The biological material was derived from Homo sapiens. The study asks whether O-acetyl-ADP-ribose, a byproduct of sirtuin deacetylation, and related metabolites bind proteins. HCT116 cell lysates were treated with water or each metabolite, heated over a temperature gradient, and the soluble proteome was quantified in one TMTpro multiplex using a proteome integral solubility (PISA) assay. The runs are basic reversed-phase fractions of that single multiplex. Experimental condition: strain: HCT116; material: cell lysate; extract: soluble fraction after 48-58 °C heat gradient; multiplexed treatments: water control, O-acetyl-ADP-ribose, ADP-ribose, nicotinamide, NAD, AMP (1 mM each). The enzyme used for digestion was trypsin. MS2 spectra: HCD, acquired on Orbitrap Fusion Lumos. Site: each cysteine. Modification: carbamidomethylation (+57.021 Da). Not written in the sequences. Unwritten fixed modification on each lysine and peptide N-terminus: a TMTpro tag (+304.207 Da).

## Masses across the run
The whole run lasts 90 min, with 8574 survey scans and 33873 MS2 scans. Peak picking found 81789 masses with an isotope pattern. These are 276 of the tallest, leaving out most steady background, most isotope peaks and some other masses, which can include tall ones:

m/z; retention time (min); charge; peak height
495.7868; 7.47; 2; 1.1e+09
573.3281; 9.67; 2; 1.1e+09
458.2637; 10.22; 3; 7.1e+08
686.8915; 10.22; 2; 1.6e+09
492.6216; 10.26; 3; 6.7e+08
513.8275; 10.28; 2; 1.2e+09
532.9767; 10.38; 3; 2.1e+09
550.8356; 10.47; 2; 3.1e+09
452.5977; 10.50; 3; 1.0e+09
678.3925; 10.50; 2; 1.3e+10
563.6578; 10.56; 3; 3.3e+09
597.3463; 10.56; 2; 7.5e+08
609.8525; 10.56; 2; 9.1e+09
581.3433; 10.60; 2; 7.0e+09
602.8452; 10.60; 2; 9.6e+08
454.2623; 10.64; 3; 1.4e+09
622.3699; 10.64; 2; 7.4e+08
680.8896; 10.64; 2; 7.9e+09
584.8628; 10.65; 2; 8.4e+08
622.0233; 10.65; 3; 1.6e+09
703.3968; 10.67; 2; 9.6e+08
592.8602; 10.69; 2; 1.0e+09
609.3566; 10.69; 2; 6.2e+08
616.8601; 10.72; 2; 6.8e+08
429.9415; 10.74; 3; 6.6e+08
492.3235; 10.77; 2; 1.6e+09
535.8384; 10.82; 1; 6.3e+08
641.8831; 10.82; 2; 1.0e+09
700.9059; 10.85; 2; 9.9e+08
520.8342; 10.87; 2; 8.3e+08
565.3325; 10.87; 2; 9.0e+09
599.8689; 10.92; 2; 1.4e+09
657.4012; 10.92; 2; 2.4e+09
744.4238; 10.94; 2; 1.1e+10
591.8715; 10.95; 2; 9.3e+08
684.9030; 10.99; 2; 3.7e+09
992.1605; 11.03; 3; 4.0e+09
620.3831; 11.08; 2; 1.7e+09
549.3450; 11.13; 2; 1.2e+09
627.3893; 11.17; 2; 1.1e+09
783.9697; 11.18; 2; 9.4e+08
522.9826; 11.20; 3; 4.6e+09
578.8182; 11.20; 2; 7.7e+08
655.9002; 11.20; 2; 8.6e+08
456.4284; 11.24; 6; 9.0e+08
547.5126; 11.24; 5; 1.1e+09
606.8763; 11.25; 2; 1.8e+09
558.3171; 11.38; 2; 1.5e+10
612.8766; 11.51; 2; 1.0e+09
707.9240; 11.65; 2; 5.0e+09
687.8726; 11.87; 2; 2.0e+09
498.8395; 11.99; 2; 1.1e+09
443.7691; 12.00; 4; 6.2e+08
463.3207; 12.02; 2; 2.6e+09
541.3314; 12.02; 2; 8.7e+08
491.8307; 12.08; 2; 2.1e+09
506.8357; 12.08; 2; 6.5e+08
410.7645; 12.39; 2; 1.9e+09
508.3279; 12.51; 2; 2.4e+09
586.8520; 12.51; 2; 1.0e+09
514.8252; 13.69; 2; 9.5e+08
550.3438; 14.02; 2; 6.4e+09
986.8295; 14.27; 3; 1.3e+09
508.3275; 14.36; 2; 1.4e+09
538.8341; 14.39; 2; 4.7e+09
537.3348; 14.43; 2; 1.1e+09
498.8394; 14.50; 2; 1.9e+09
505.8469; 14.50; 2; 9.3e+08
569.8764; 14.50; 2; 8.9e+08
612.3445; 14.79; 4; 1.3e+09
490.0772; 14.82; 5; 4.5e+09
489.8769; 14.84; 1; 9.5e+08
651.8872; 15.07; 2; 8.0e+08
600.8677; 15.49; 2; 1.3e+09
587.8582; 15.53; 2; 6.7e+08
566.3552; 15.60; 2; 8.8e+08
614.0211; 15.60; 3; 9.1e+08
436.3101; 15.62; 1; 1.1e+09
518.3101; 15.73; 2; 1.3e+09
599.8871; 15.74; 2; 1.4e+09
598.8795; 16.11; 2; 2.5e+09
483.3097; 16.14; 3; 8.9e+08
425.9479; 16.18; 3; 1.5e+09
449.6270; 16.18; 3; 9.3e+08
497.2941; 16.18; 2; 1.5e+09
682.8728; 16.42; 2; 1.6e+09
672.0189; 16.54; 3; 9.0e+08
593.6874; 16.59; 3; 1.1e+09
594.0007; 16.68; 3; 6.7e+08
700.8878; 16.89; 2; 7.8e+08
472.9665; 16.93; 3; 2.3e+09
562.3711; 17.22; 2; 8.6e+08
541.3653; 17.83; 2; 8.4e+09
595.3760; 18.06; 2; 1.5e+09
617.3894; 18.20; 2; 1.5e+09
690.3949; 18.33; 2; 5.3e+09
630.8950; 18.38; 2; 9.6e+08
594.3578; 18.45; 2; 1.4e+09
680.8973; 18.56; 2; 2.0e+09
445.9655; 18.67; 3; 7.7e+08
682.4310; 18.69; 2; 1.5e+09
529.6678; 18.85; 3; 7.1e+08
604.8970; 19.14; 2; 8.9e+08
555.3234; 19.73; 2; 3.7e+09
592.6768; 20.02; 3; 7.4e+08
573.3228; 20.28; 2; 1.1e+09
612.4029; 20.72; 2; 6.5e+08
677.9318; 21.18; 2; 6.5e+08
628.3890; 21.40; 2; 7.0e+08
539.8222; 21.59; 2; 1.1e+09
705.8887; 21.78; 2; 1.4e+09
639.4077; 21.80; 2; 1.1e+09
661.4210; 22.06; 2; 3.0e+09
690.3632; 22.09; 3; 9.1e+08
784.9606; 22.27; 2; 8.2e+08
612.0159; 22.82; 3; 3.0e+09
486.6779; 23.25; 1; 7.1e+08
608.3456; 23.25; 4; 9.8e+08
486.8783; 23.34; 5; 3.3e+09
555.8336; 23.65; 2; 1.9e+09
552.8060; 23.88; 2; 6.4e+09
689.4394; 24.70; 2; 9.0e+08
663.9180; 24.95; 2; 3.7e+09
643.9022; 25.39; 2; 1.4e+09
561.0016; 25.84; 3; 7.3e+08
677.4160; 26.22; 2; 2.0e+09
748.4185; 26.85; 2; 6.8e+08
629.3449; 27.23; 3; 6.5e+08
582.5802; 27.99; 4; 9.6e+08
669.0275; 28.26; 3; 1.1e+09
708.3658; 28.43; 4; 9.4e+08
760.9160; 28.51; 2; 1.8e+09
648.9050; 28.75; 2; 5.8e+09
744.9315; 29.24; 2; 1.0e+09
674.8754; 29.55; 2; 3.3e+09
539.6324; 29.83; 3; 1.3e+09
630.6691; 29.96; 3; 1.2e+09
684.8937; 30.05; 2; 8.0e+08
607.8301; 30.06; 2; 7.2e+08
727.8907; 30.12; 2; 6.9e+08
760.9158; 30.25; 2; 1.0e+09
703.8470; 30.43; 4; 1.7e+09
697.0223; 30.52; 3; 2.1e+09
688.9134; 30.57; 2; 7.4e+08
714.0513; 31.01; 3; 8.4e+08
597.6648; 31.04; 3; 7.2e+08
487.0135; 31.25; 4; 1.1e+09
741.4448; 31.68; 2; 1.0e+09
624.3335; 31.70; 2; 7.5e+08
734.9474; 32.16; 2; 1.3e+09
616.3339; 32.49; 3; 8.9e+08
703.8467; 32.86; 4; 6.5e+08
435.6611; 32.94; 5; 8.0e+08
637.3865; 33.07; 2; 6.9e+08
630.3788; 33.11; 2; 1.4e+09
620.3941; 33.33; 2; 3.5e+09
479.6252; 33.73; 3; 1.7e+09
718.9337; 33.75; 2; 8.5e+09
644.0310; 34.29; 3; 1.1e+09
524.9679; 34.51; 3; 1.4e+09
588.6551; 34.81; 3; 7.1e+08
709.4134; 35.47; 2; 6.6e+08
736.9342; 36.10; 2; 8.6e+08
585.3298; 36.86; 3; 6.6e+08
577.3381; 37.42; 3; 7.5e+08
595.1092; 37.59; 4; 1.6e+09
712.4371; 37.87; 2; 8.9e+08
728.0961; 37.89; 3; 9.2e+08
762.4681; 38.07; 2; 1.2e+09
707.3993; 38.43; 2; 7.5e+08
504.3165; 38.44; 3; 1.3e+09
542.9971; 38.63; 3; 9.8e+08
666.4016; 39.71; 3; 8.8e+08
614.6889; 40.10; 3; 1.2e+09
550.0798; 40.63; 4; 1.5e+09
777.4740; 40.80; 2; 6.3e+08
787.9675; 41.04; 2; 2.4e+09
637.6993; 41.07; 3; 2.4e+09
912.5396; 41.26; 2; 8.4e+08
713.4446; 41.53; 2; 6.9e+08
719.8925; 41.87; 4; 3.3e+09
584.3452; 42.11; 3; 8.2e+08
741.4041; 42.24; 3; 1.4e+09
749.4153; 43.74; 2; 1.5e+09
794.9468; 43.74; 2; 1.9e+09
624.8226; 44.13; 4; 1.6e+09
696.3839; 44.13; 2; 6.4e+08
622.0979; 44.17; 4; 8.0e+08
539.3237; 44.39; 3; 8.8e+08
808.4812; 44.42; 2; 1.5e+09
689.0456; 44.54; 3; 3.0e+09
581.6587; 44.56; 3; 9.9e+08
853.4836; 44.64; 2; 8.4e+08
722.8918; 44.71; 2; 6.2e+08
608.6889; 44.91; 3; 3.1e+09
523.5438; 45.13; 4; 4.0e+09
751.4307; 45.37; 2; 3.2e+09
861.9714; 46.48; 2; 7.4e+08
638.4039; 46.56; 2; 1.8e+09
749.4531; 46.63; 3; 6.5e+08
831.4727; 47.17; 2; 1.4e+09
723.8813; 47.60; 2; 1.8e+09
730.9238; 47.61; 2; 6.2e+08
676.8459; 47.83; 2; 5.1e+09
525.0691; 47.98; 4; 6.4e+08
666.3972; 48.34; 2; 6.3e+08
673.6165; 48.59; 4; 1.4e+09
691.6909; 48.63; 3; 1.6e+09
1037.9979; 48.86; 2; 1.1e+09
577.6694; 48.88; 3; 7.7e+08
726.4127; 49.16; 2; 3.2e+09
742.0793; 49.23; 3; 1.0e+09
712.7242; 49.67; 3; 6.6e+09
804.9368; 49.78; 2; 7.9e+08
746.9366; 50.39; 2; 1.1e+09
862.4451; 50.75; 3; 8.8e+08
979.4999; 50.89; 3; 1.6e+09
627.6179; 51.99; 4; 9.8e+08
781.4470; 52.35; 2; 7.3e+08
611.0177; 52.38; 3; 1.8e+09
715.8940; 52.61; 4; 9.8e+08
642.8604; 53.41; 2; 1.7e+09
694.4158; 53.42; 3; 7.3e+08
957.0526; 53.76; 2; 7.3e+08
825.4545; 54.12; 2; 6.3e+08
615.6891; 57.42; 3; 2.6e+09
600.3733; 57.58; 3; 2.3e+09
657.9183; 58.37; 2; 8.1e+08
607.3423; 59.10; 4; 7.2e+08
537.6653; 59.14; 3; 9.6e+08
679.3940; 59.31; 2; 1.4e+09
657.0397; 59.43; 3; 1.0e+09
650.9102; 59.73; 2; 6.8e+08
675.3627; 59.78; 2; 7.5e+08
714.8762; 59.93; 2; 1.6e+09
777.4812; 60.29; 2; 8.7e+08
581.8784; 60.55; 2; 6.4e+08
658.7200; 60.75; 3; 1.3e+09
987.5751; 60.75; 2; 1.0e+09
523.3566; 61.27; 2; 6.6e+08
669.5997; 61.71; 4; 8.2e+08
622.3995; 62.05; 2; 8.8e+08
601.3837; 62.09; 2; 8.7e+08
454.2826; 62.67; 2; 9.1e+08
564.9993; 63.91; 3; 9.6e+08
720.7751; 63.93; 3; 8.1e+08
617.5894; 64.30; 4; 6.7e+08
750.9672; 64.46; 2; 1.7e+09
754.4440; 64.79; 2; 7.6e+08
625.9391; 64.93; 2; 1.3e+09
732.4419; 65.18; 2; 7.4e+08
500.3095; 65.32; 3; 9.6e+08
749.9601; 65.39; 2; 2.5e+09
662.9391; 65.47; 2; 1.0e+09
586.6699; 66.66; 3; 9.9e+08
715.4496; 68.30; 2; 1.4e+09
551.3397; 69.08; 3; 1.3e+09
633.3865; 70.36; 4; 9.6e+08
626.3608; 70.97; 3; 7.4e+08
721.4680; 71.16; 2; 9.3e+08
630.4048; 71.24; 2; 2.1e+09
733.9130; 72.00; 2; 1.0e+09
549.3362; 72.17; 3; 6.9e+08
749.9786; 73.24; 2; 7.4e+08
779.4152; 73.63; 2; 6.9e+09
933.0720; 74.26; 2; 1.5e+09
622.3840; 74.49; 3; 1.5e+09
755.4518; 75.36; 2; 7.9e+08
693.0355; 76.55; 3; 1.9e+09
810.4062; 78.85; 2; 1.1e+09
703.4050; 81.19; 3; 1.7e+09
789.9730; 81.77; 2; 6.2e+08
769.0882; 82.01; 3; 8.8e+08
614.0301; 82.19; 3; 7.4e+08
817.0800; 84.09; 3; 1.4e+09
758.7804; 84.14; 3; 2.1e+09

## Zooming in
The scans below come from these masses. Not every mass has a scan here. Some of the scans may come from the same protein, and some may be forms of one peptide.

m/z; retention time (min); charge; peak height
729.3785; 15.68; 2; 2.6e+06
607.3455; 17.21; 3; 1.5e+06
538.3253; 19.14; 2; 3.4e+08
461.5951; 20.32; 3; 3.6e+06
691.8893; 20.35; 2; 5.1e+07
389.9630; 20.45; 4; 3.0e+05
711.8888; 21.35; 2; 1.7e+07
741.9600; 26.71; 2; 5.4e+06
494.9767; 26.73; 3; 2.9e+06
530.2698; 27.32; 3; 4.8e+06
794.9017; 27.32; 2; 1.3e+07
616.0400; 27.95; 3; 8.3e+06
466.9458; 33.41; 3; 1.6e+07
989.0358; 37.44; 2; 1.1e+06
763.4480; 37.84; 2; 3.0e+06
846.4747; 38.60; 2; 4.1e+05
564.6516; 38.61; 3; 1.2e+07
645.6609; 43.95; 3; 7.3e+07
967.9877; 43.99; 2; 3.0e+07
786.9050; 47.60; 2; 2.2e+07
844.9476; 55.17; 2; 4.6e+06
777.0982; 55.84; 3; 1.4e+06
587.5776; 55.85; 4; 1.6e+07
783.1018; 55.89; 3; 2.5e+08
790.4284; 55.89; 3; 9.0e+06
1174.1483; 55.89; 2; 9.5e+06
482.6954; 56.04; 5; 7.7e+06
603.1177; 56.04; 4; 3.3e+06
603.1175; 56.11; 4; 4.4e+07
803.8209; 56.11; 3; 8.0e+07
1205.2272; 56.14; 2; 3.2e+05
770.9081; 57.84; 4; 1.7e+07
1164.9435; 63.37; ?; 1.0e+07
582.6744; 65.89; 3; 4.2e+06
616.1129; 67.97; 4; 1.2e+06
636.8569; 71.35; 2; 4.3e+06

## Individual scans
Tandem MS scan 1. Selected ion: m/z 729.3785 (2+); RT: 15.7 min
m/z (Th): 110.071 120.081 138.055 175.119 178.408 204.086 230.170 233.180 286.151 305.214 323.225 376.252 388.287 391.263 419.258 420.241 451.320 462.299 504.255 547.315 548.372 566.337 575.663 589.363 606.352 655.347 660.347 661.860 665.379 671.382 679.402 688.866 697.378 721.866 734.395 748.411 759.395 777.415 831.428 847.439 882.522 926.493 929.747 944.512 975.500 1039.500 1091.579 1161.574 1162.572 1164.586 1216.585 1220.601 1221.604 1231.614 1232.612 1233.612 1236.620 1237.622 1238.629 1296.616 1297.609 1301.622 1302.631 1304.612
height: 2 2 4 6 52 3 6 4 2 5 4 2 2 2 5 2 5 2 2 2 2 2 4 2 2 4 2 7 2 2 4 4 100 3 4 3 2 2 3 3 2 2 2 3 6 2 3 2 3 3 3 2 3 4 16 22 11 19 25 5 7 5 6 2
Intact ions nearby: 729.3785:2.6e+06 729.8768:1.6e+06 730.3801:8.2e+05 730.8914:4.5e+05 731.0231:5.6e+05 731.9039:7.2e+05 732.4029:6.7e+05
Shortlist:
#1 NQSM[+15.9949]NLFQR (0.90)
Fragment ions: [(175.12, "y(1)"), (1039.50, "y(8)"), (419.26, "b(1)"), (547.32, "b(2)"), (286.15, "y(2)-NH3"), (660.35, "y(5)-NH3"), (847.44, "y(7)-CH4SO"), (975.50, "y(8)-CH4SO"), (831.43, "b(5)-CH4SO"), (944.51, "b(6)-CH4SO"), (1091.58, "b(7)-CH4SO"), (391.26, "a(1)"), (606.35, "a(3)"), (697.38, "precursor-CH4SO++"), (120.08, "imm F"), (305.21, "intact tag")]

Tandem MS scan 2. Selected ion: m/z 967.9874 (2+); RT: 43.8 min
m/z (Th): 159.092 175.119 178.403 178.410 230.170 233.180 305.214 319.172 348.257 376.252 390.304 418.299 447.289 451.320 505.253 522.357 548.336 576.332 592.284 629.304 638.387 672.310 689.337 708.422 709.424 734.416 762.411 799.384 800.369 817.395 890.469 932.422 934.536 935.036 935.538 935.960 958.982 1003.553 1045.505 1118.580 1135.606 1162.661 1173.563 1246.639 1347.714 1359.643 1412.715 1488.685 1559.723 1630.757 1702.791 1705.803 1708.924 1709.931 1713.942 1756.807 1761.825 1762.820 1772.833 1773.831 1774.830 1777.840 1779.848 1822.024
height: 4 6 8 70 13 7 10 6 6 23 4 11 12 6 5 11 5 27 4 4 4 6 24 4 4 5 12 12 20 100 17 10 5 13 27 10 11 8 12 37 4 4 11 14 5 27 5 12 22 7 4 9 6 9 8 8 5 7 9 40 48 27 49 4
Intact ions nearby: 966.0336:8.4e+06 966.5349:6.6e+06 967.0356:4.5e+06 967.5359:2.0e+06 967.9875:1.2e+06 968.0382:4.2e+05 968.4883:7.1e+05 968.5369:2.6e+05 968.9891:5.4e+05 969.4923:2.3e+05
Shortlist:
#1 AAEWQLDQPSWSGR (0.99)
Fragment ions: [(175.12, "y(1)"), (319.17, "y(3)"), (505.25, "y(4)"), (592.28, "y(5)"), (689.34, "y(6)"), (817.40, "y(7)"), (932.42, "y(8)"), (1045.51, "y(9)"), (1173.56, "y(10)"), (1359.64, "y(11)"), (1488.69, "y(12)"), (1559.72, "y(13)"), (376.25, "b(1)"), (447.29, "b(2)"), (576.33, "b(3)"), (762.41, "b(4)"), (890.47, "b(5)"), (1003.55, "b(6)"), (1118.58, "b(7)"), (1246.64, "b(8)"), (672.31, "y(6)-NH3"), (799.38, "y(7)-H2O"), (800.37, "y(7)-NH3"), (1412.72, "b(10)-H2O"), (348.26, "a(1)"), (548.34, "a(3)"), (734.42, "a(4)"), (958.98, "precursor-H2O++"), (159.09, "imm W"), (305.21, "intact tag")]

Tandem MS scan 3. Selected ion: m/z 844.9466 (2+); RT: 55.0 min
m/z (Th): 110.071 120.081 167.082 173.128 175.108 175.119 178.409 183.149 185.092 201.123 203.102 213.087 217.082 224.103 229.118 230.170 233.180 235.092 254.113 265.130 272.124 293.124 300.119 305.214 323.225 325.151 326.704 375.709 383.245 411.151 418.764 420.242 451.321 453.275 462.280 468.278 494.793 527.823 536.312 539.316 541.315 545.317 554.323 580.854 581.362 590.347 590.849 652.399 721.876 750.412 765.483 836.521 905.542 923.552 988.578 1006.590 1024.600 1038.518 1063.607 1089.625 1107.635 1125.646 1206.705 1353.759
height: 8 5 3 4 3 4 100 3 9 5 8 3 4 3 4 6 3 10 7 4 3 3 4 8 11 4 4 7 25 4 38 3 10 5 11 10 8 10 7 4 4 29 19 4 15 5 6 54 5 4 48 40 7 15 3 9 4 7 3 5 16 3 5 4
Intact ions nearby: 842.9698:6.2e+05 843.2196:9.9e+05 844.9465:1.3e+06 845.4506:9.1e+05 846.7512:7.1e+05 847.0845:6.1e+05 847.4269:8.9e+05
Shortlist:
#1 YIAIASTTVETTD (0.99)
Fragment ions: [(235.09, "y(2)"), (468.28, "b(1)"), (581.36, "b(2)"), (652.40, "b(3)"), (765.48, "b(4)"), (836.52, "b(5)"), (923.55, "b(6)"), (1024.60, "b(7)"), (1125.65, "b(8)"), (1353.76, "b(10)"), (217.08, "y(2)-H2O"), (905.54, "b(6)-H2O"), (1006.59, "b(7)-H2O"), (1107.64, "b(8)-H2O"), (1206.71, "b(9)-H2O"), (305.21, "intact tag")]

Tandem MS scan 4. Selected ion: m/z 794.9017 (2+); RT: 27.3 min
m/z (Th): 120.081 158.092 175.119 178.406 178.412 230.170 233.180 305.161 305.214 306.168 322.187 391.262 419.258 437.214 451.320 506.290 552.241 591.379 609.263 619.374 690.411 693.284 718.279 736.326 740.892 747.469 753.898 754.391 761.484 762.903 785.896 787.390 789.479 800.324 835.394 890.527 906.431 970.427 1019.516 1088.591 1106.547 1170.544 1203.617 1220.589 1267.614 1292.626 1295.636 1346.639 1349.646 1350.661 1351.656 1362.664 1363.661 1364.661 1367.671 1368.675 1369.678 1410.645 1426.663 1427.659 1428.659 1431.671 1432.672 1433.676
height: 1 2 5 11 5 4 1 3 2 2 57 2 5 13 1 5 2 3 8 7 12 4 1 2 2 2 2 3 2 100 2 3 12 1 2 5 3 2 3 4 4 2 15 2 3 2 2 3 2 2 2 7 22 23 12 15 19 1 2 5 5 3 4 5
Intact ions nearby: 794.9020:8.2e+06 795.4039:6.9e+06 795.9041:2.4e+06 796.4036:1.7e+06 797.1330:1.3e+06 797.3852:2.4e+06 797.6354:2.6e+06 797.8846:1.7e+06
Shortlist:
#1 NSLAVTM[+15.9949]DDFR (0.99)
Fragment ions: [(175.12, "y(1)"), (322.19, "y(2)"), (437.21, "y(3)"), (552.24, "y(4)"), (800.32, "y(6)"), (970.43, "y(8)"), (1170.54, "y(10)"), (419.26, "b(1)"), (506.29, "b(2)"), (619.37, "b(3)"), (690.41, "b(4)"), (789.48, "b(5)"), (890.53, "b(6)"), (1267.61, "b(9)"), (158.09, "y(1)-NH3"), (305.16, "y(2)-NH3"), (736.33, "y(6)-CH4SO"), (835.39, "y(7)-CH4SO"), (906.43, "y(8)-CH4SO"), (1019.52, "y(9)-CH4SO"), (1106.55, "y(10)-CH4SO"), (1088.59, "b(8)-CH4SO"), (1203.62, "b(9)-CH4SO"), (391.26, "a(1)"), (591.38, "a(3)"), (761.48, "a(5)"), (762.90, "precursor-CH4SO++"), (785.90, "precursor-H2O++"), (120.08, "imm F"), (305.21, "intact tag")]

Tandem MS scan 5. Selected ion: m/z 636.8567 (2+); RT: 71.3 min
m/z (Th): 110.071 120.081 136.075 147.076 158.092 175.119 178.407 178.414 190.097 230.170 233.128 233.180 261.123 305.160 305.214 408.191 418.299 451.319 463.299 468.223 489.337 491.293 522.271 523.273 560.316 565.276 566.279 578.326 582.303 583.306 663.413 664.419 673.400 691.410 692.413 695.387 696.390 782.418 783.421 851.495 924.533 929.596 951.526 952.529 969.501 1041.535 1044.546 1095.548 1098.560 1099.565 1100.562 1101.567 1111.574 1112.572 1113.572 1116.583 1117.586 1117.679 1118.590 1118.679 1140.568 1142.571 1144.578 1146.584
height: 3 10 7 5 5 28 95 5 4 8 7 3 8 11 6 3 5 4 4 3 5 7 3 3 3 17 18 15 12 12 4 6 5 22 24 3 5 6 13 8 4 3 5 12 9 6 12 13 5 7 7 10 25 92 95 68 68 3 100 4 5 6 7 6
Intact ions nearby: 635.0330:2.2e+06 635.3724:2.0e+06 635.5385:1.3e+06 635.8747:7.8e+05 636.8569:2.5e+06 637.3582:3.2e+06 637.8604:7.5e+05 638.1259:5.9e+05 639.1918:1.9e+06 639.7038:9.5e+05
Shortlist:
#1 WSLPYFR (0.98)
Fragment ions: [(175.12, "y(1)"), (582.30, "y(4)"), (695.39, "y(5)"), (782.42, "y(6)"), (491.29, "b(1)"), (578.33, "b(2)"), (691.41, "b(3)"), (951.53, "b(5)"), (158.09, "y(1)-NH3"), (305.16, "y(2)-NH3"), (468.22, "y(3)-NH3"), (565.28, "y(4)-NH3"), (560.32, "b(2)-H2O"), (673.40, "b(3)-H2O"), (463.30, "a(1)"), (663.41, "a(3)"), (120.08, "imm F"), (136.08, "imm Y"), (305.21, "intact tag")]

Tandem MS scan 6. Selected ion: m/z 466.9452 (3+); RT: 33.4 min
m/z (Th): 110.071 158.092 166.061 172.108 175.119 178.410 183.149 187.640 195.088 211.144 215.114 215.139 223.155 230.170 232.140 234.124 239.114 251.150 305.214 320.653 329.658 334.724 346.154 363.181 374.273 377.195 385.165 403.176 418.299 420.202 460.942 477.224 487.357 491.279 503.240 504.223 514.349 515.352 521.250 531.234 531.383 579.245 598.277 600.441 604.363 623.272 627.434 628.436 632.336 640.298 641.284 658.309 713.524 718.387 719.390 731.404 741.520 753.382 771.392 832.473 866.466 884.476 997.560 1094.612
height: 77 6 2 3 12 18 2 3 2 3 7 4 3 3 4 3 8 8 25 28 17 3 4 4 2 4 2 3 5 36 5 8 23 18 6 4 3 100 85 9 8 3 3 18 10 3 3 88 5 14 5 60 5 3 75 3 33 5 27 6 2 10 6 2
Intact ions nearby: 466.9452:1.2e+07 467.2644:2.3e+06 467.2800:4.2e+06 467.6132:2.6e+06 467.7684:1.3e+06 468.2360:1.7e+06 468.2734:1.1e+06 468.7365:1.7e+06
Shortlist:
#1 PLLLHTGMGR (0.99)
Fragment ions: [(175.12, "y(1)"), (232.14, "y(2)"), (363.18, "y(3)"), (420.20, "y(4)"), (521.25, "y(5)"), (658.31, "y(6)"), (329.66, "y(6)++"), (771.39, "y(7)"), (884.48, "y(8)"), (997.56, "y(9)"), (515.35, "b(2)"), (628.44, "b(3)"), (741.52, "b(4)"), (158.09, "y(1)-NH3"), (215.11, "y(2)-NH3"), (346.15, "y(3)-NH3"), (403.18, "y(4)-NH3"), (503.24, "y(5)-H2O"), (504.22, "y(5)-NH3"), (640.30, "y(6)-H2O"), (641.28, "y(6)-NH3"), (320.65, "y(6)-H2O++"), (753.38, "y(7)-H2O"), (377.20, "y(7)-H2O++"), (866.47, "y(8)-H2O"), (374.27, "a(1)"), (487.36, "a(2)"), (600.44, "a(3)"), (713.52, "a(4)"), (460.94, "precursor-H2O+++"), (223.16, "internal LH-CO"), (239.11, "internal HT"), (251.15, "internal LH"), (110.07, "imm H"), (305.21, "intact tag")]

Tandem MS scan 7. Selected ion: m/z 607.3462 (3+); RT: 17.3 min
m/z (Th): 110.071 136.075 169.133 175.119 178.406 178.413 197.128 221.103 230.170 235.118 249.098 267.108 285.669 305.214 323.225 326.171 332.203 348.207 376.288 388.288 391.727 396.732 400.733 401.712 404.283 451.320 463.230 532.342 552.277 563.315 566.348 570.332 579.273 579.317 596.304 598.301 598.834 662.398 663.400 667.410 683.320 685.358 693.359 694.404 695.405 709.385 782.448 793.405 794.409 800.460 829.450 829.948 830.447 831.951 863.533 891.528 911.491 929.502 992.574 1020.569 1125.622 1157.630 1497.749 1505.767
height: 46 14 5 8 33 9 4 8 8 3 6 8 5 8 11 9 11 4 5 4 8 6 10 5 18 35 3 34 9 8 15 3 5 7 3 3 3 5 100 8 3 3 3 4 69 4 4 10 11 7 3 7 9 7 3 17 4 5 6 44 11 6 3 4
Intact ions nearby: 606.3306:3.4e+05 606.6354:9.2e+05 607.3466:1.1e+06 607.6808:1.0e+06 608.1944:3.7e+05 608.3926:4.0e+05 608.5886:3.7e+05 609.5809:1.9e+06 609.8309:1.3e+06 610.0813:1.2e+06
Shortlist:
#1 VQYPVEHPDK (0.99)
Fragment ions: [(451.32, "y(1)"), (566.35, "y(2)"), (663.40, "y(3)"), (332.20, "y(3)++"), (800.46, "y(4)"), (400.73, "y(4)++"), (929.50, "y(5)"), (1125.62, "y(7)"), (563.32, "y(7)++"), (404.28, "b(1)"), (532.34, "b(2)"), (695.41, "b(3)"), (891.53, "b(5)"), (1020.57, "b(6)"), (1157.63, "b(7)"), (579.32, "b(7)++"), (685.36, "b(9)++"), (782.45, "y(4)-H2O"), (391.73, "y(4)-H2O++"), (911.49, "y(5)-H2O"), (376.29, "a(1)"), (667.41, "a(3)"), (863.53, "a(5)"), (992.57, "a(6)"), (169.13, "internal PV-CO"), (197.13, "internal PV"), (235.12, "internal HP"), (249.10, "internal EH-H2O"), (267.11, "internal EH"), (326.17, "internal PVE"), (463.23, "internal PVEH"), (110.07, "imm H"), (136.08, "imm Y"), (305.21, "intact tag")]

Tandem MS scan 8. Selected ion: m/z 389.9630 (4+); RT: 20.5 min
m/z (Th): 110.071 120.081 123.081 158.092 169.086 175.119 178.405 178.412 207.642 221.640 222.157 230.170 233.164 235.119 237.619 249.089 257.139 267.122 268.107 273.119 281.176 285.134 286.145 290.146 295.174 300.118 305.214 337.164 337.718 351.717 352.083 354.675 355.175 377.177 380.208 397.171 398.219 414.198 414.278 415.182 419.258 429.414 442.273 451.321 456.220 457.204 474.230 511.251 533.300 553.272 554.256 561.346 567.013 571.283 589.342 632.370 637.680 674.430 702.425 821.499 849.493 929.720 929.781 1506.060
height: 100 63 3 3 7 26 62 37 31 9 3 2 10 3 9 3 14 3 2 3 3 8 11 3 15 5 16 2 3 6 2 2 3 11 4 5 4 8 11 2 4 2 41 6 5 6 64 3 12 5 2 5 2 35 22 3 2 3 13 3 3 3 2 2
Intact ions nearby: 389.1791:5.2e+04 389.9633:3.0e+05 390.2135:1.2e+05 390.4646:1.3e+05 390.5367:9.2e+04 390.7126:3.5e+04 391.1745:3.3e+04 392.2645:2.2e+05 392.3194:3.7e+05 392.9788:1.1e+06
Shortlist:
#1 HFLFHPPSDR (0.99)
Fragment ions: [(175.12, "y(1)"), (290.15, "y(2)"), (377.18, "y(3)"), (474.23, "y(4)"), (237.62, "y(4)++"), (571.28, "y(5)"), (286.15, "y(5)++"), (354.68, "y(6)++"), (442.27, "b(1)"), (221.64, "b(1)++"), (589.34, "b(2)"), (295.17, "b(2)++"), (702.43, "b(3)"), (351.72, "b(3)++"), (849.49, "b(4)"), (158.09, "y(1)-NH3"), (273.12, "y(2)-NH3"), (456.22, "y(4)-H2O"), (457.20, "y(4)-NH3"), (553.27, "y(5)-H2O"), (554.26, "y(5)-NH3"), (533.30, "b(6)-H2O++"), (414.28, "a(1)"), (561.35, "a(2)"), (674.43, "a(3)"), (821.50, "a(4)"), (235.12, "internal HP"), (257.14, "internal FH-CO"), (285.13, "internal FH"), (300.12, "internal PSD"), (397.17, "internal PPSD"), (398.22, "internal LFH"), (110.07, "imm H"), (120.08, "imm F"), (305.21, "intact tag")]

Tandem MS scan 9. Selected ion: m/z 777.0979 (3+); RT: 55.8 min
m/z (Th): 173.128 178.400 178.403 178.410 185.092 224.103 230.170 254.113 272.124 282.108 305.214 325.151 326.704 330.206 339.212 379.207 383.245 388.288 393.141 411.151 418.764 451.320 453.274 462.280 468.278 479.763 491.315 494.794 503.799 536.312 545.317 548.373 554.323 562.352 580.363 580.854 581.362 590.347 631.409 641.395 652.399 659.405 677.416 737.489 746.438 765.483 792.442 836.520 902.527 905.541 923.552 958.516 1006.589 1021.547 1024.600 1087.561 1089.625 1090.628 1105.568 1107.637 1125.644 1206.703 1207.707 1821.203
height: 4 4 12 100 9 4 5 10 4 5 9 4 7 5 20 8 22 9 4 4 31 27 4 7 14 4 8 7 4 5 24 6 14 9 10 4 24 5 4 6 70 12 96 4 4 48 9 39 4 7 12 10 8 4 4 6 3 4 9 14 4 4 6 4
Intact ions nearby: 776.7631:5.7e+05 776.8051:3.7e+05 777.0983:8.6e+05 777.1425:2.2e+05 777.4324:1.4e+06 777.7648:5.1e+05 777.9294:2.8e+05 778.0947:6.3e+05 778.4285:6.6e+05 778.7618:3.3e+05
Shortlist: not identified

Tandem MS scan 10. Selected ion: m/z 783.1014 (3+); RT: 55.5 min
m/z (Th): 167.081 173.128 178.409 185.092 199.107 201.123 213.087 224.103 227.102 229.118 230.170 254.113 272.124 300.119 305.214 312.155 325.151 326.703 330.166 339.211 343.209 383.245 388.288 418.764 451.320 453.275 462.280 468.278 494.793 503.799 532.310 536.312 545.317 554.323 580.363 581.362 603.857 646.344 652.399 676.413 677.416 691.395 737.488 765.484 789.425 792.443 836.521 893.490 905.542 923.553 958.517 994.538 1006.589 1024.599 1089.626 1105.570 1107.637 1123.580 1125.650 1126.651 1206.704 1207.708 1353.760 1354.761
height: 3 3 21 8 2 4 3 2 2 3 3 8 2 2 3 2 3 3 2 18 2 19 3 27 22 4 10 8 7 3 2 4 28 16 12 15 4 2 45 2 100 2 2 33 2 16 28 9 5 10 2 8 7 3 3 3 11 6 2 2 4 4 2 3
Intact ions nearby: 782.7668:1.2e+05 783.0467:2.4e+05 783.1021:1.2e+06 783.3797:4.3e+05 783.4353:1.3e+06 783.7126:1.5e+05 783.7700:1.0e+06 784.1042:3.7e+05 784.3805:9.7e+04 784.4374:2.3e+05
Against scan 3, this peptide measures about 658.40 Da heavier. Recurring here: scan 3's b(2), b(3), b(4), b(5), b(6), b(7), b(8) and b(10). Shifted by that mass: that scan's y(2) to 893.49 (y(5) here).
Shortlist:
#1 YIAIASTTVETTDPEK (0.99)
Fragment ions: [(451.32, "y(1)"), (580.36, "y(2)"), (677.42, "y(3)"), (339.21, "y(3)++"), (792.44, "y(4)"), (893.49, "y(5)"), (994.54, "y(6)"), (1123.58, "y(7)"), (468.28, "b(1)"), (581.36, "b(2)"), (652.40, "b(3)"), (765.48, "b(4)"), (836.52, "b(5)"), (923.55, "b(6)"), (1024.60, "b(7)"), (1125.65, "b(8)"), (1353.76, "b(10)"), (1105.57, "y(7)-H2O"), (905.54, "b(6)-H2O"), (1006.59, "b(7)-H2O"), (1107.64, "b(8)-H2O"), (1206.70, "b(9)-H2O"), (737.49, "a(4)"), (173.13, "internal TV-CO"), (185.09, "internal DP-CO"), (199.11, "internal PE-CO"), (201.12, "internal TV"), (213.09, "internal DP"), (227.10, "internal PE"), (229.12, "internal VE"), (312.16, "internal TVE-H2O"), (330.17, "internal TVE"), (305.21, "intact tag"), (1126.65, "b(8) iso1"), (1207.71, "b(9)-H2O iso1"), (1354.76, "b(10) iso1")]

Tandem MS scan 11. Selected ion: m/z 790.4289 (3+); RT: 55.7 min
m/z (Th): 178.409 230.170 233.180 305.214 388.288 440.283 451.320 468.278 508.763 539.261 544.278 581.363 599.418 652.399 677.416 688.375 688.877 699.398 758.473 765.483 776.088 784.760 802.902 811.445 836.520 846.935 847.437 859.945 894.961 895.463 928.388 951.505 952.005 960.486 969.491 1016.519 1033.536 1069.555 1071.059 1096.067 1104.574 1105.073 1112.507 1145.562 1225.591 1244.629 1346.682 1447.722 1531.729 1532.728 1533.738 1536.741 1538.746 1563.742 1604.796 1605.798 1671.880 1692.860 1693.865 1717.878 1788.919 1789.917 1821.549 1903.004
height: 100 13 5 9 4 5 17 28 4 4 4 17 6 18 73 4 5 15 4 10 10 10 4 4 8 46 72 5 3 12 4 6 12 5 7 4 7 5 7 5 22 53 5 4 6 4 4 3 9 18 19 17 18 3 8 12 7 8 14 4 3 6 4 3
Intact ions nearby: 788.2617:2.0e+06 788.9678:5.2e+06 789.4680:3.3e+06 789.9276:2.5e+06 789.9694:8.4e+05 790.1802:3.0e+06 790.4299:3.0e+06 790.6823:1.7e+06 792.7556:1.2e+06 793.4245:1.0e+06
Shortlist: no reliable match

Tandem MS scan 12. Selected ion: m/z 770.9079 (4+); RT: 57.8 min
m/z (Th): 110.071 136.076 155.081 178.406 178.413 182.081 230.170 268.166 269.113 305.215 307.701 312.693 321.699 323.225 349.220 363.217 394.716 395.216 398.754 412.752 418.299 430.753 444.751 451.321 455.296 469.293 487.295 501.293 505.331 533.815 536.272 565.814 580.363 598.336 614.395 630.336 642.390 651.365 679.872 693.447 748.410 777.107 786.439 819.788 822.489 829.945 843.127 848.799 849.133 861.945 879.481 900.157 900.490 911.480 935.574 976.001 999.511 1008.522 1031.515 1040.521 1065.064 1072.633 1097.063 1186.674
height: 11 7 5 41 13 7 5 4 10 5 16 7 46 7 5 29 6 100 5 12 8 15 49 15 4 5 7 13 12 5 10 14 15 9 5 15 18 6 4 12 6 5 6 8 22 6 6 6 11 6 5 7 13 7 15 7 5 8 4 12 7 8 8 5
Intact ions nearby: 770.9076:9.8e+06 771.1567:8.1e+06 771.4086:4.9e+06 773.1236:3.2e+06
Shortlist:
#1 ISHM[+15.9949]VIEEVNFM[+15.9949]QNHLEIEK (0.99)
Fragment ions: [(451.32, "y(1)"), (580.36, "y(2)"), (693.45, "y(3)"), (822.49, "y(4)"), (935.57, "y(5)"), (1072.63, "y(6)"), (1186.67, "y(7)"), (861.95, "y(11)++"), (911.48, "y(12)++"), (976.00, "y(13)++"), (1040.52, "y(14)++"), (1097.06, "y(15)++"), (418.30, "b(1)"), (505.33, "b(2)"), (642.39, "b(3)"), (321.70, "b(3)++"), (395.22, "b(4)++"), (444.75, "b(5)++"), (501.29, "b(6)++"), (565.81, "b(7)++"), (630.34, "b(8)++"), (679.87, "b(9)++"), (829.95, "y(11)-CH4SO++"), (879.48, "y(12)-CH4SO++"), (1008.52, "y(14)-CH4SO++"), (1031.52, "y(14)-H2O++"), (1065.06, "y(15)-CH4SO++"), (312.69, "b(3)-H2O++"), (614.40, "a(3)"), (110.07, "imm H"), (305.22, "intact tag")]

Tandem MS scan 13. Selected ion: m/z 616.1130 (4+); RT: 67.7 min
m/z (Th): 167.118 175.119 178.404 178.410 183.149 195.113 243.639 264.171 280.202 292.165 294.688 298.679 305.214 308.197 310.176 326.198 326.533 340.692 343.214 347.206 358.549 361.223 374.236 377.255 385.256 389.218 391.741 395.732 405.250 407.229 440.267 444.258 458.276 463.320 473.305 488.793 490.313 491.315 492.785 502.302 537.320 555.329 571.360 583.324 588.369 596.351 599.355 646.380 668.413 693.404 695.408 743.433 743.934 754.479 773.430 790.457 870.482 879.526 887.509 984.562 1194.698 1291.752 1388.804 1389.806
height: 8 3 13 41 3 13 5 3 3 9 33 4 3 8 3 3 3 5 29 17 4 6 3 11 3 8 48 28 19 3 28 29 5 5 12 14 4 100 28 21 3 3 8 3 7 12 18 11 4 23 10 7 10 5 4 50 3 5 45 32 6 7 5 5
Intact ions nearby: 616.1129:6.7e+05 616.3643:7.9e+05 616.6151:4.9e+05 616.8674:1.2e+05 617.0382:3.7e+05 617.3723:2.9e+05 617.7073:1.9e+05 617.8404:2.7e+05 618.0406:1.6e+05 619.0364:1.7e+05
Shortlist:
#1 SVPPPPPPPPPLPPPPPNPIR (0.99)
Fragment ions: [(175.12, "y(1)"), (385.26, "y(3)"), (596.35, "y(5)"), (298.68, "y(5)++"), (693.40, "y(6)"), (347.21, "y(6)++"), (790.46, "y(7)"), (395.73, "y(7)++"), (887.51, "y(8)"), (444.26, "y(8)++"), (984.56, "y(9)"), (492.79, "y(9)++"), (1194.70, "y(11)"), (1291.75, "y(12)"), (646.38, "y(12)++"), (1388.80, "y(13)"), (743.43, "y(14)++"), (491.32, "b(2)"), (588.37, "b(3)"), (879.53, "b(6)"), (773.43, "y(7)-NH3"), (870.48, "y(8)-NH3"), (473.31, "b(2)-H2O"), (463.32, "a(2)"), (167.12, "internal PP-CO"), (195.11, "internal PP"), (292.17, "internal PPP"), (308.20, "internal PPL"), (389.22, "internal PPPP"), (405.25, "internal PPPL"), (502.30, "internal PPPPL"), (583.32, "internal PPPPPP"), (599.36, "internal PPPPPL"), (305.21, "intact tag"), (743.93, "y(14)++ iso1"), (1389.81, "y(13) iso1")]

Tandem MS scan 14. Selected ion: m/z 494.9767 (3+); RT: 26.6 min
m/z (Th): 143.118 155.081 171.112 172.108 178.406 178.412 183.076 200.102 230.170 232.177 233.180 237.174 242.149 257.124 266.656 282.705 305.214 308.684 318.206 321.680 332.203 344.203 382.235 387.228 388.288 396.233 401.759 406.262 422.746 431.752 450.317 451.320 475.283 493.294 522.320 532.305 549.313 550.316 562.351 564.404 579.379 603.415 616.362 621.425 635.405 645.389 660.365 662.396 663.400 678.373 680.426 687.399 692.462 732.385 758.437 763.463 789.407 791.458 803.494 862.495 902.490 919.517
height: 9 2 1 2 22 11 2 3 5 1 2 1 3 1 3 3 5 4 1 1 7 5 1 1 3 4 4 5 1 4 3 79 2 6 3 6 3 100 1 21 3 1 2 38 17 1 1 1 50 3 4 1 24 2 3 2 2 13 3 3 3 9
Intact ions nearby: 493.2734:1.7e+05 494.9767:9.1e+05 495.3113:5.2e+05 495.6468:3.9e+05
Shortlist:
#1 TSGLQAGLK (0.99)
Fragment ions: [(451.32, "y(1)"), (564.40, "y(2)"), (282.71, "y(2)++"), (621.43, "y(3)"), (692.46, "y(4)"), (406.26, "b(1)"), (493.29, "b(2)"), (550.32, "b(3)"), (663.40, "b(4)"), (791.46, "b(5)"), (862.50, "b(6)"), (919.52, "b(7)"), (603.42, "y(3)-H2O"), (803.49, "y(5)-NH3"), (475.28, "b(2)-H2O"), (532.31, "b(3)-H2O"), (645.39, "b(4)-H2O"), (902.49, "b(7)-NH3"), (522.32, "a(3)"), (635.41, "a(4)"), (763.46, "a(5)"), (143.12, "internal GL-CO"), (171.11, "internal GL"), (172.11, "internal QA-CO"), (200.10, "internal QA"), (242.15, "internal LQ"), (257.12, "internal QAG"), (305.21, "intact tag")]

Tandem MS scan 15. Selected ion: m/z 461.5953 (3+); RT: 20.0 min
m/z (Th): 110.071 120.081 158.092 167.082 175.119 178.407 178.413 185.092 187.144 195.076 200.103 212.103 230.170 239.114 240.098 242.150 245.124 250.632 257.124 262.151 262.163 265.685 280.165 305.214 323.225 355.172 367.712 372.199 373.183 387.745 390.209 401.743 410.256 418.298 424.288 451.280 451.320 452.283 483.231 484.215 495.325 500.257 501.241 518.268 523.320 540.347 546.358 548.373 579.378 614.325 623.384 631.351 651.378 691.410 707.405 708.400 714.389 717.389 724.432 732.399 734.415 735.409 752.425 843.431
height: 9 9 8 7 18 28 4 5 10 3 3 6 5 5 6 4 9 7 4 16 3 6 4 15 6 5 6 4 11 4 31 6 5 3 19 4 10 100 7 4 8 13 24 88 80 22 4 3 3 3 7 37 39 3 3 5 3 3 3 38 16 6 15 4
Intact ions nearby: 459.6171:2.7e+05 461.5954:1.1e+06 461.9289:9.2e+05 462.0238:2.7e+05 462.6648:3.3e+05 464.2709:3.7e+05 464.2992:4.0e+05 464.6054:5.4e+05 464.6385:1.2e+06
Shortlist:
#1 FAQTLQQSR (0.99)
Fragment ions: [(175.12, "y(1)"), (262.15, "y(2)"), (390.21, "y(3)"), (518.27, "y(4)"), (631.35, "y(5)"), (732.40, "y(6)"), (452.28, "b(1)"), (523.32, "b(2)"), (651.38, "b(3)"), (752.43, "b(4)"), (158.09, "y(1)-NH3"), (245.12, "y(2)-NH3"), (372.20, "y(3)-H2O"), (373.18, "y(3)-NH3"), (500.26, "y(4)-H2O"), (501.24, "y(4)-NH3"), (250.63, "y(4)-H2O++"), (614.33, "y(5)-NH3"), (714.39, "y(6)-H2O"), (843.43, "y(7)-NH3"), (734.42, "b(4)-H2O"), (424.29, "a(1)"), (495.33, "a(2)"), (623.38, "a(3)"), (724.43, "a(4)"), (200.10, "internal AQ"), (242.15, "internal LQ"), (257.12, "internal QQ"), (120.08, "imm F"), (305.21, "intact tag")]

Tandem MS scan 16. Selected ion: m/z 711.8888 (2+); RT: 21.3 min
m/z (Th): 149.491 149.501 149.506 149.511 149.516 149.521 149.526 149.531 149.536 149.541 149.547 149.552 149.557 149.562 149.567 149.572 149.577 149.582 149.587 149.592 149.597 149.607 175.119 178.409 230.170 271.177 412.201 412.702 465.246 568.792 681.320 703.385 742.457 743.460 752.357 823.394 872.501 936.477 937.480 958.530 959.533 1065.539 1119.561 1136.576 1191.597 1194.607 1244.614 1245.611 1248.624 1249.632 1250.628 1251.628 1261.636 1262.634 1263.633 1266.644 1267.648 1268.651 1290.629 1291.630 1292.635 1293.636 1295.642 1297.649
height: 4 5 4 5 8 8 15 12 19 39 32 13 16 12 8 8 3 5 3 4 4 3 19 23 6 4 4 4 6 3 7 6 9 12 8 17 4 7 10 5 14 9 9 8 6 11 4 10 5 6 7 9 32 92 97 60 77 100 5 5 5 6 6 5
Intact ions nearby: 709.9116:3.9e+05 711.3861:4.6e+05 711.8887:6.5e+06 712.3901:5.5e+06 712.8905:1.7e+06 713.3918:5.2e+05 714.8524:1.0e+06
Shortlist:
#1 CSEAALQAIR (0.80)
Fragment ions: [(175.12, "y(1)"), (742.46, "y(7)"), (958.53, "y(9)"), (465.25, "b(1)"), (681.32, "b(3)"), (752.36, "b(4)"), (823.39, "b(5)"), (936.48, "b(6)"), (271.18, "y(2)-NH3")]

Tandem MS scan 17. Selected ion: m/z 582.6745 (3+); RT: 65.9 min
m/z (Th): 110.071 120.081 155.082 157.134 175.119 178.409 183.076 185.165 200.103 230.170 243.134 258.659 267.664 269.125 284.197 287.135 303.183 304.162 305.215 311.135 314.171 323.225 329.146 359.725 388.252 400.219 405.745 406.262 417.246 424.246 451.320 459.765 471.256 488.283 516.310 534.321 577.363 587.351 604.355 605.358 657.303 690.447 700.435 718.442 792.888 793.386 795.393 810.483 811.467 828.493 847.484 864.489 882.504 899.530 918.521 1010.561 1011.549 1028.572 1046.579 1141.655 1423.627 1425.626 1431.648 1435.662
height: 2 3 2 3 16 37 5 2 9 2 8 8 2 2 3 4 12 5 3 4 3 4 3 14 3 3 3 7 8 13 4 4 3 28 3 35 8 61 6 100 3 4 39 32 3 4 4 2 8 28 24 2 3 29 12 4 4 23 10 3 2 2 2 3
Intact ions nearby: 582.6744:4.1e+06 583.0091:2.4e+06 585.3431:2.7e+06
Shortlist:
#1 TQALEAQIVALER (0.99)
Fragment ions: [(175.12, "y(1)"), (304.16, "y(2)"), (417.25, "y(3)"), (488.28, "y(4)"), (587.35, "y(5)"), (700.44, "y(6)"), (828.49, "y(7)"), (899.53, "y(8)"), (1028.57, "y(9)"), (1141.66, "y(10)"), (406.26, "b(1)"), (534.32, "b(2)"), (605.36, "b(3)"), (718.44, "b(4)"), (847.48, "b(5)"), (918.52, "b(6)"), (1046.58, "b(7)"), (287.14, "y(2)-NH3"), (400.22, "y(3)-NH3"), (471.26, "y(4)-NH3"), (810.48, "y(7)-H2O"), (811.47, "y(7)-NH3"), (405.75, "y(7)-H2O++"), (882.50, "y(8)-NH3"), (1010.56, "y(9)-H2O"), (1011.55, "y(9)-NH3"), (516.31, "b(2)-H2O"), (577.36, "a(3)"), (690.45, "a(4)"), (200.10, "internal QA"), (243.13, "internal LE"), (284.20, "internal IVA"), (311.14, "internal EAQ-H2O"), (314.17, "internal ALE"), (329.15, "internal EAQ"), (305.22, "intact tag")]

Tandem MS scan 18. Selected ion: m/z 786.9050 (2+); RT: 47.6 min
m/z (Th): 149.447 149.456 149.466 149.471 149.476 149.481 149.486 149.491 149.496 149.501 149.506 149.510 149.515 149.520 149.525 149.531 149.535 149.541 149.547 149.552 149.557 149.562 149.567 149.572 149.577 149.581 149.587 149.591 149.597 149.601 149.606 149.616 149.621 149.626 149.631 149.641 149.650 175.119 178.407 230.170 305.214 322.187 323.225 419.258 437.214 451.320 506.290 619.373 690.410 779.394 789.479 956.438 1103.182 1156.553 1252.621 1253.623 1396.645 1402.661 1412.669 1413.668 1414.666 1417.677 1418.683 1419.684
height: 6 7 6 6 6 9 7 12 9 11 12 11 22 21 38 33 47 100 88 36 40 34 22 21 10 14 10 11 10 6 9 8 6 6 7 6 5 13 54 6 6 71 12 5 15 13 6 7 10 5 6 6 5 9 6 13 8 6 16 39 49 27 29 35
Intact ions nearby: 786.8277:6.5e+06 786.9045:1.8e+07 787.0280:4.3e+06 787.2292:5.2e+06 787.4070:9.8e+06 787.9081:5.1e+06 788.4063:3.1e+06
Compared with scan 4, the neutral mass is about 15.99 Da lighter. Recurring here: scan 4's b(1), b(2), b(3), b(4), b(5), y(1), y(2) and y(3).
Shortlist:
#1 NSLAVTMDDFR (0.90)
Fragment ions: [(175.12, "y(1)"), (322.19, "y(2)"), (437.21, "y(3)"), (419.26, "b(1)"), (506.29, "b(2)"), (619.37, "b(3)"), (690.41, "b(4)"), (789.48, "b(5)"), (305.21, "intact tag")]

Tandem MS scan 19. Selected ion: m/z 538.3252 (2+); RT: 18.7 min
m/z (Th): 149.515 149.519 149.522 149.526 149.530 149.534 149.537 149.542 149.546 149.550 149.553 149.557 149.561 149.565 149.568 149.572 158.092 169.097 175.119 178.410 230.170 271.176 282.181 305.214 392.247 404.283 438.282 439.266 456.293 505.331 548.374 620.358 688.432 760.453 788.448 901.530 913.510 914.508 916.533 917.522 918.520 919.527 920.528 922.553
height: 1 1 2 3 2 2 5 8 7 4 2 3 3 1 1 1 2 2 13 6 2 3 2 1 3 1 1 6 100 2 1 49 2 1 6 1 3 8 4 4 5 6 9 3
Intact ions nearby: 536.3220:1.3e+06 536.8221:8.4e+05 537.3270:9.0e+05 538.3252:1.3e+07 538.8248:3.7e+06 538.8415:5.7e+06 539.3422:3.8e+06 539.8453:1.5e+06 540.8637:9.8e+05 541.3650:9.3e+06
Shortlist:
#1 SIDPALR (0.85)
#2 SLDPALR (0.10)
Fragment ions, assuming the first: [(175.12, "y(1)"), (456.29, "y(4)"), (392.25, "b(1)"), (505.33, "b(2)"), (620.36, "b(3)"), (788.45, "b(5)"), (901.53, "b(6)"), (158.09, "y(1)-NH3"), (271.18, "y(2)-NH3"), (438.28, "y(4)-H2O"), (439.27, "y(4)-NH3"), (760.45, "a(5)"), (169.10, "internal PA"), (282.18, "internal PAL"), (305.21, "intact tag")]

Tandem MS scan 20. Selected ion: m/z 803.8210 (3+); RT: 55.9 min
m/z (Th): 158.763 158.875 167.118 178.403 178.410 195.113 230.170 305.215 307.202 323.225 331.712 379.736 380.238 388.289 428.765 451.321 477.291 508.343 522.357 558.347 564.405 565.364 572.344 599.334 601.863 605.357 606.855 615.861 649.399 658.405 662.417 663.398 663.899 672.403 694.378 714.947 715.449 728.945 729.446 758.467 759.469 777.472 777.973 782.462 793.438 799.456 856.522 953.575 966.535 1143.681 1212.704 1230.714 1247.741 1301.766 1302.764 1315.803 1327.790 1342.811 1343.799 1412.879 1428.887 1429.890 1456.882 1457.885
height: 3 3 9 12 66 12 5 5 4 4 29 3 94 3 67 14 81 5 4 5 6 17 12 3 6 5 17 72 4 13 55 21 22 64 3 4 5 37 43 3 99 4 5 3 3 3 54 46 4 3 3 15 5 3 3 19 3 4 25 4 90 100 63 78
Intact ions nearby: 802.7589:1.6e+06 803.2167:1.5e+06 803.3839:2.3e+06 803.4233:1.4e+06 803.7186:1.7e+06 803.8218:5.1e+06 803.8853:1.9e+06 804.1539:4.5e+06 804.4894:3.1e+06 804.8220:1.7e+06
Shortlist:
#1 VRPASTGGLSLLPPPPGGK (0.99)
Fragment ions: [(451.32, "y(1)"), (508.34, "y(2)"), (565.36, "y(3)"), (662.42, "y(4)"), (331.71, "y(4)++"), (759.47, "y(5)"), (380.24, "y(5)++"), (856.52, "y(6)"), (428.77, "y(6)++"), (953.58, "y(7)"), (477.29, "y(7)++"), (1143.68, "b(9)"), (572.34, "b(9)++"), (1230.71, "b(10)"), (615.86, "b(10)++"), (1343.80, "b(11)"), (672.40, "b(11)++"), (1456.88, "b(12)"), (728.95, "b(12)++"), (777.47, "b(13)++"), (1212.70, "b(10)-H2O"), (606.86, "b(10)-H2O++"), (663.40, "b(11)-H2O++"), (1315.80, "a(11)"), (1428.89, "a(12)"), (167.12, "internal PP-CO"), (195.11, "internal PP"), (305.22, "intact tag"), (663.90, "b(11)-H2O++ iso1"), (729.45, "b(12)++ iso1"), (777.97, "b(13)++ iso1"), (1429.89, "a(12) iso1"), (1457.89, "b(12) iso1")]

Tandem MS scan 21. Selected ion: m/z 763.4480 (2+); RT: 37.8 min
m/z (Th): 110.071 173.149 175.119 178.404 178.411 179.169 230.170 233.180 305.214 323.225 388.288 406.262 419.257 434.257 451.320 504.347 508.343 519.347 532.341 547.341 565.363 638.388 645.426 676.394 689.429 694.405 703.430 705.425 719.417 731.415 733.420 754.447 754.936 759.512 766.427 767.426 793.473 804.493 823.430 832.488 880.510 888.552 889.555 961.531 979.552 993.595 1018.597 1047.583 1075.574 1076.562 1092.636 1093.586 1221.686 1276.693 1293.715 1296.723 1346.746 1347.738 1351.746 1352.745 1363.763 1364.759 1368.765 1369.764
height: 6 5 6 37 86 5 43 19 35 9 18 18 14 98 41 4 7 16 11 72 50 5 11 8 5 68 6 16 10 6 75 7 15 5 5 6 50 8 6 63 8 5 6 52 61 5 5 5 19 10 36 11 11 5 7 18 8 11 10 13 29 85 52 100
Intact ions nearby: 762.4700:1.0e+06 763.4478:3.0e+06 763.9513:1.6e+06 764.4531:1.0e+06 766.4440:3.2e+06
Shortlist:
#1 EIREENK (0.75)
Fragment ions: [(451.32, "y(1)"), (565.36, "y(2)"), (694.41, "y(3)"), (979.55, "y(5)"), (1092.64, "y(6)"), (434.26, "b(1)"), (547.34, "b(2)"), (832.49, "b(4)"), (961.53, "b(5)"), (1075.57, "b(6)"), (676.39, "y(3)-H2O"), (406.26, "a(1)"), (519.35, "a(2)"), (804.49, "a(4)"), (1047.58, "a(6)"), (754.45, "precursor-H2O++"), (754.94, "precursor-NH3++"), (305.21, "intact tag")]

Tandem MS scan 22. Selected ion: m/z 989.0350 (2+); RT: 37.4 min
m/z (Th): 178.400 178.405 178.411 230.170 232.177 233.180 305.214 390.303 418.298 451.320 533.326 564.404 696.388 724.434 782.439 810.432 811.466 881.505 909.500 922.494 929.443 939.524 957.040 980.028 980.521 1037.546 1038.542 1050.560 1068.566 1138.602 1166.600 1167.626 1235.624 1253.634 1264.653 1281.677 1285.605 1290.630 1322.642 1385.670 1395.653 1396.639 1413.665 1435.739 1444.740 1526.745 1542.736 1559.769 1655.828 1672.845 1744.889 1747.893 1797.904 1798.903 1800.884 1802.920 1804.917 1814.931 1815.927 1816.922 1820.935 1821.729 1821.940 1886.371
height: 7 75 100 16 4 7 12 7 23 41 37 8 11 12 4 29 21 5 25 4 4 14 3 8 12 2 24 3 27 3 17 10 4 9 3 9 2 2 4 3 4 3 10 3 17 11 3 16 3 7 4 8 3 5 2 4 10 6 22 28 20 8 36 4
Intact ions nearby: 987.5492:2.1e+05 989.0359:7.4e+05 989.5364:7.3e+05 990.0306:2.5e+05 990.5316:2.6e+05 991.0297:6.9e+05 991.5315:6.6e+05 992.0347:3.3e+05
Shortlist:
#1 IDYNVEQSCIK (0.99)
Fragment ions: [(451.32, "y(1)"), (564.40, "y(2)"), (724.43, "y(3)"), (811.47, "y(4)"), (939.52, "y(5)"), (1068.57, "y(6)"), (1167.63, "y(7)"), (1281.68, "y(8)"), (1444.74, "y(9)"), (1559.77, "y(10)"), (418.30, "b(1)"), (533.33, "b(2)"), (696.39, "b(3)"), (810.43, "b(4)"), (909.50, "b(5)"), (1038.54, "b(6)"), (1166.60, "b(7)"), (1253.63, "b(8)"), (1413.67, "b(9)"), (1526.75, "b(10)"), (922.49, "y(5)-NH3"), (1050.56, "y(6)-H2O"), (1264.65, "y(8)-NH3"), (1542.74, "y(10)-NH3"), (1235.62, "b(8)-H2O"), (1395.65, "b(9)-H2O"), (1396.64, "b(9)-NH3"), (390.30, "a(1)"), (782.44, "a(4)"), (881.51, "a(5)"), (1138.60, "a(7)"), (1385.67, "a(9)"), (980.03, "precursor-H2O++"), (980.52, "precursor-NH3++"), (305.21, "intact tag")]

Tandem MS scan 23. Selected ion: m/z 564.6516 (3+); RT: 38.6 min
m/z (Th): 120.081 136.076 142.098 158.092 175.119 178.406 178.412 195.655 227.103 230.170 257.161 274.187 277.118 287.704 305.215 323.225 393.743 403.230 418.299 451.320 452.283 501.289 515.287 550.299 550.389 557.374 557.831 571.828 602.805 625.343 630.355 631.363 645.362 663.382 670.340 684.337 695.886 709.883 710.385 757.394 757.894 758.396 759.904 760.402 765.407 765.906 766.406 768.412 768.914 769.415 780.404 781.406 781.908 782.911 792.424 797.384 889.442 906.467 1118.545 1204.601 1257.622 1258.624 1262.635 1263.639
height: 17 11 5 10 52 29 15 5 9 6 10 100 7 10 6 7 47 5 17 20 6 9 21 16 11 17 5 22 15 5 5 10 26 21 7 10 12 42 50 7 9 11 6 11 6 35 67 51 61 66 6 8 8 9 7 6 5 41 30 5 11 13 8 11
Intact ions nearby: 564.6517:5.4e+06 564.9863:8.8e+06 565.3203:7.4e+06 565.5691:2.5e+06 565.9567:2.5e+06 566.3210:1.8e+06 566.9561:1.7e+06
Shortlist:
#1 IRPDNELFEVR (0.99)
Fragment ions: [(175.12, "y(1)"), (274.19, "y(2)"), (403.23, "y(3)"), (550.30, "y(4)"), (663.38, "y(5)"), (792.42, "y(6)"), (906.47, "y(7)"), (1118.55, "y(9)"), (418.30, "b(1)"), (287.70, "b(2)++"), (393.74, "b(4)++"), (515.29, "b(6)++"), (571.83, "b(7)++"), (645.36, "b(8)++"), (709.88, "b(9)++"), (158.09, "y(1)-NH3"), (257.16, "y(2)-NH3"), (889.44, "y(7)-NH3"), (1257.62, "y(10)-NH3"), (557.37, "b(2)-NH3"), (277.12, "internal FE"), (120.08, "imm F"), (305.22, "intact tag"), (710.39, "b(9)++ iso1"), (1258.62, "y(10)-NH3 iso1")]

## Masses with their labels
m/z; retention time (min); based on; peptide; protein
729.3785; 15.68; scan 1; NQSM[+15.9949]NLFQR; GOLGA1
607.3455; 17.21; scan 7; VQYPVEHPDK; VCP
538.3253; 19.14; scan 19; SIDPALR; VCP (or a close relative)
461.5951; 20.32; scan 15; FAQTLQQSR; VCP
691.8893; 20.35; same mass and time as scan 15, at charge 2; FAQTLQQSR; VCP
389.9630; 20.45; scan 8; HFLFHPPSDR; JMJD7 (or a close relative)
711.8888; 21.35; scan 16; CSEAALQAIR (uncertain); VCP, if the peptide is right
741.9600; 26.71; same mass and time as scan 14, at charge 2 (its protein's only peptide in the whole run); TSGLQAGLK; RAVER1 (rests on one peptide)
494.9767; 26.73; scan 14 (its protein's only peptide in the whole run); TSGLQAGLK; RAVER1 (rests on one peptide)
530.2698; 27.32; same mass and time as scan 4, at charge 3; NSLAVTM[+15.9949]DDFR; VCP
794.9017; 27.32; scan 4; NSLAVTM[+15.9949]DDFR; VCP
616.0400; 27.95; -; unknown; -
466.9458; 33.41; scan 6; PLLLHTGMGR; NIF3L1
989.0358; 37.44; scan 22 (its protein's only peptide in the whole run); IDYNVEQSCIK; STX16 (rests on one peptide)
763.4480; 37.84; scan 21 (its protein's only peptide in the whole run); EIREENK (uncertain); ASPM, if the peptide is right (rests on one peptide)
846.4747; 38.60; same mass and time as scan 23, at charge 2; IRPDNELFEVR; GOLGA1
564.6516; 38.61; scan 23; IRPDNELFEVR; GOLGA1
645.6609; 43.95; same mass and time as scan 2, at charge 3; AAEWQLDQPSWSGR; NECAP2
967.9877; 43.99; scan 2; AAEWQLDQPSWSGR; NECAP2
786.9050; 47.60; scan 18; NSLAVTMDDFR; VCP
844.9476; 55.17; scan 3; YIAIASTTVETTD; GDI1
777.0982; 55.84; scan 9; unknown; -
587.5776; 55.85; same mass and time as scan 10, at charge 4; YIAIASTTVETTDPEK; GDI1
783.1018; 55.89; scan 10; YIAIASTTVETTDPEK; GDI1
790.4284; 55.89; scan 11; unknown; -
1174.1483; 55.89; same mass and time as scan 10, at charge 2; YIAIASTTVETTDPEK; GDI1
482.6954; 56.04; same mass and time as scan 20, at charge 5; VRPASTGGLSLLPPPPGGK; NECAP2
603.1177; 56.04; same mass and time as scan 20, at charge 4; VRPASTGGLSLLPPPPGGK; NECAP2
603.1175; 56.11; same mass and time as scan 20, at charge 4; VRPASTGGLSLLPPPPGGK; NECAP2
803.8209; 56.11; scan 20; VRPASTGGLSLLPPPPGGK; NECAP2
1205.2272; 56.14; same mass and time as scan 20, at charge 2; VRPASTGGLSLLPPPPGGK; NECAP2
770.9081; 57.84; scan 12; ISHM[+15.9949]VIEEVNFM[+15.9949]QNHLEIEK; SHTN1
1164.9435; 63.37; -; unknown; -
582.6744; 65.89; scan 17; TQALEAQIVALER; GOLGA1
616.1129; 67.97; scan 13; SVPPPPPPPPPLPPPPPNPIR; SHTN1
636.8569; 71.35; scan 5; WSLPYFR; JMJD7 (or a close relative)

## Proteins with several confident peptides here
- Scans 1, 17 and 23: 3 peptides of Golgin subfamily A member 1 (GOLGA1, Q92805). These scans cover residues 158-166, 412-424 and 657-667 of its 767 residues.
- Scans 2 and 20: 2 peptides of Adaptin ear-binding coat-associated protein 2 (NECAP2, Q9NVZ3). These scans cover residues 32-45 and 177-195 of its 263 residues.
- Scans 3 and 10: 2 peptides of Rab GDP dissociation inhibitor alpha (GDI1, P31150). These scans cover residues 349-364 of its 447 residues.
- Scans 4, 7, 15, 18 and 19: 4 peptides of Transitional endoplasmic reticulum ATPase (VCP, P55072). These scans cover residues 352-358, 443-453, 493-502 and 758-766 of its 806 residues. 1 of the peptides could also come from a close relative. Scan 16 may belong here too.
- Scans 5 and 8: 2 peptides of Bifunctional peptidase and (3S)-lysyl hydroxylase JMJD7 (JMJD7, P0C870). These scans cover residues 67-73 and 194-203 of its 316 residues. Each could also come from a close relative.
- Scans 12 and 13: 2 peptides of Shootin-1 (SHTN1, A0MZ66). These scans cover residues 58-77 and 351-371 of its 631 residues.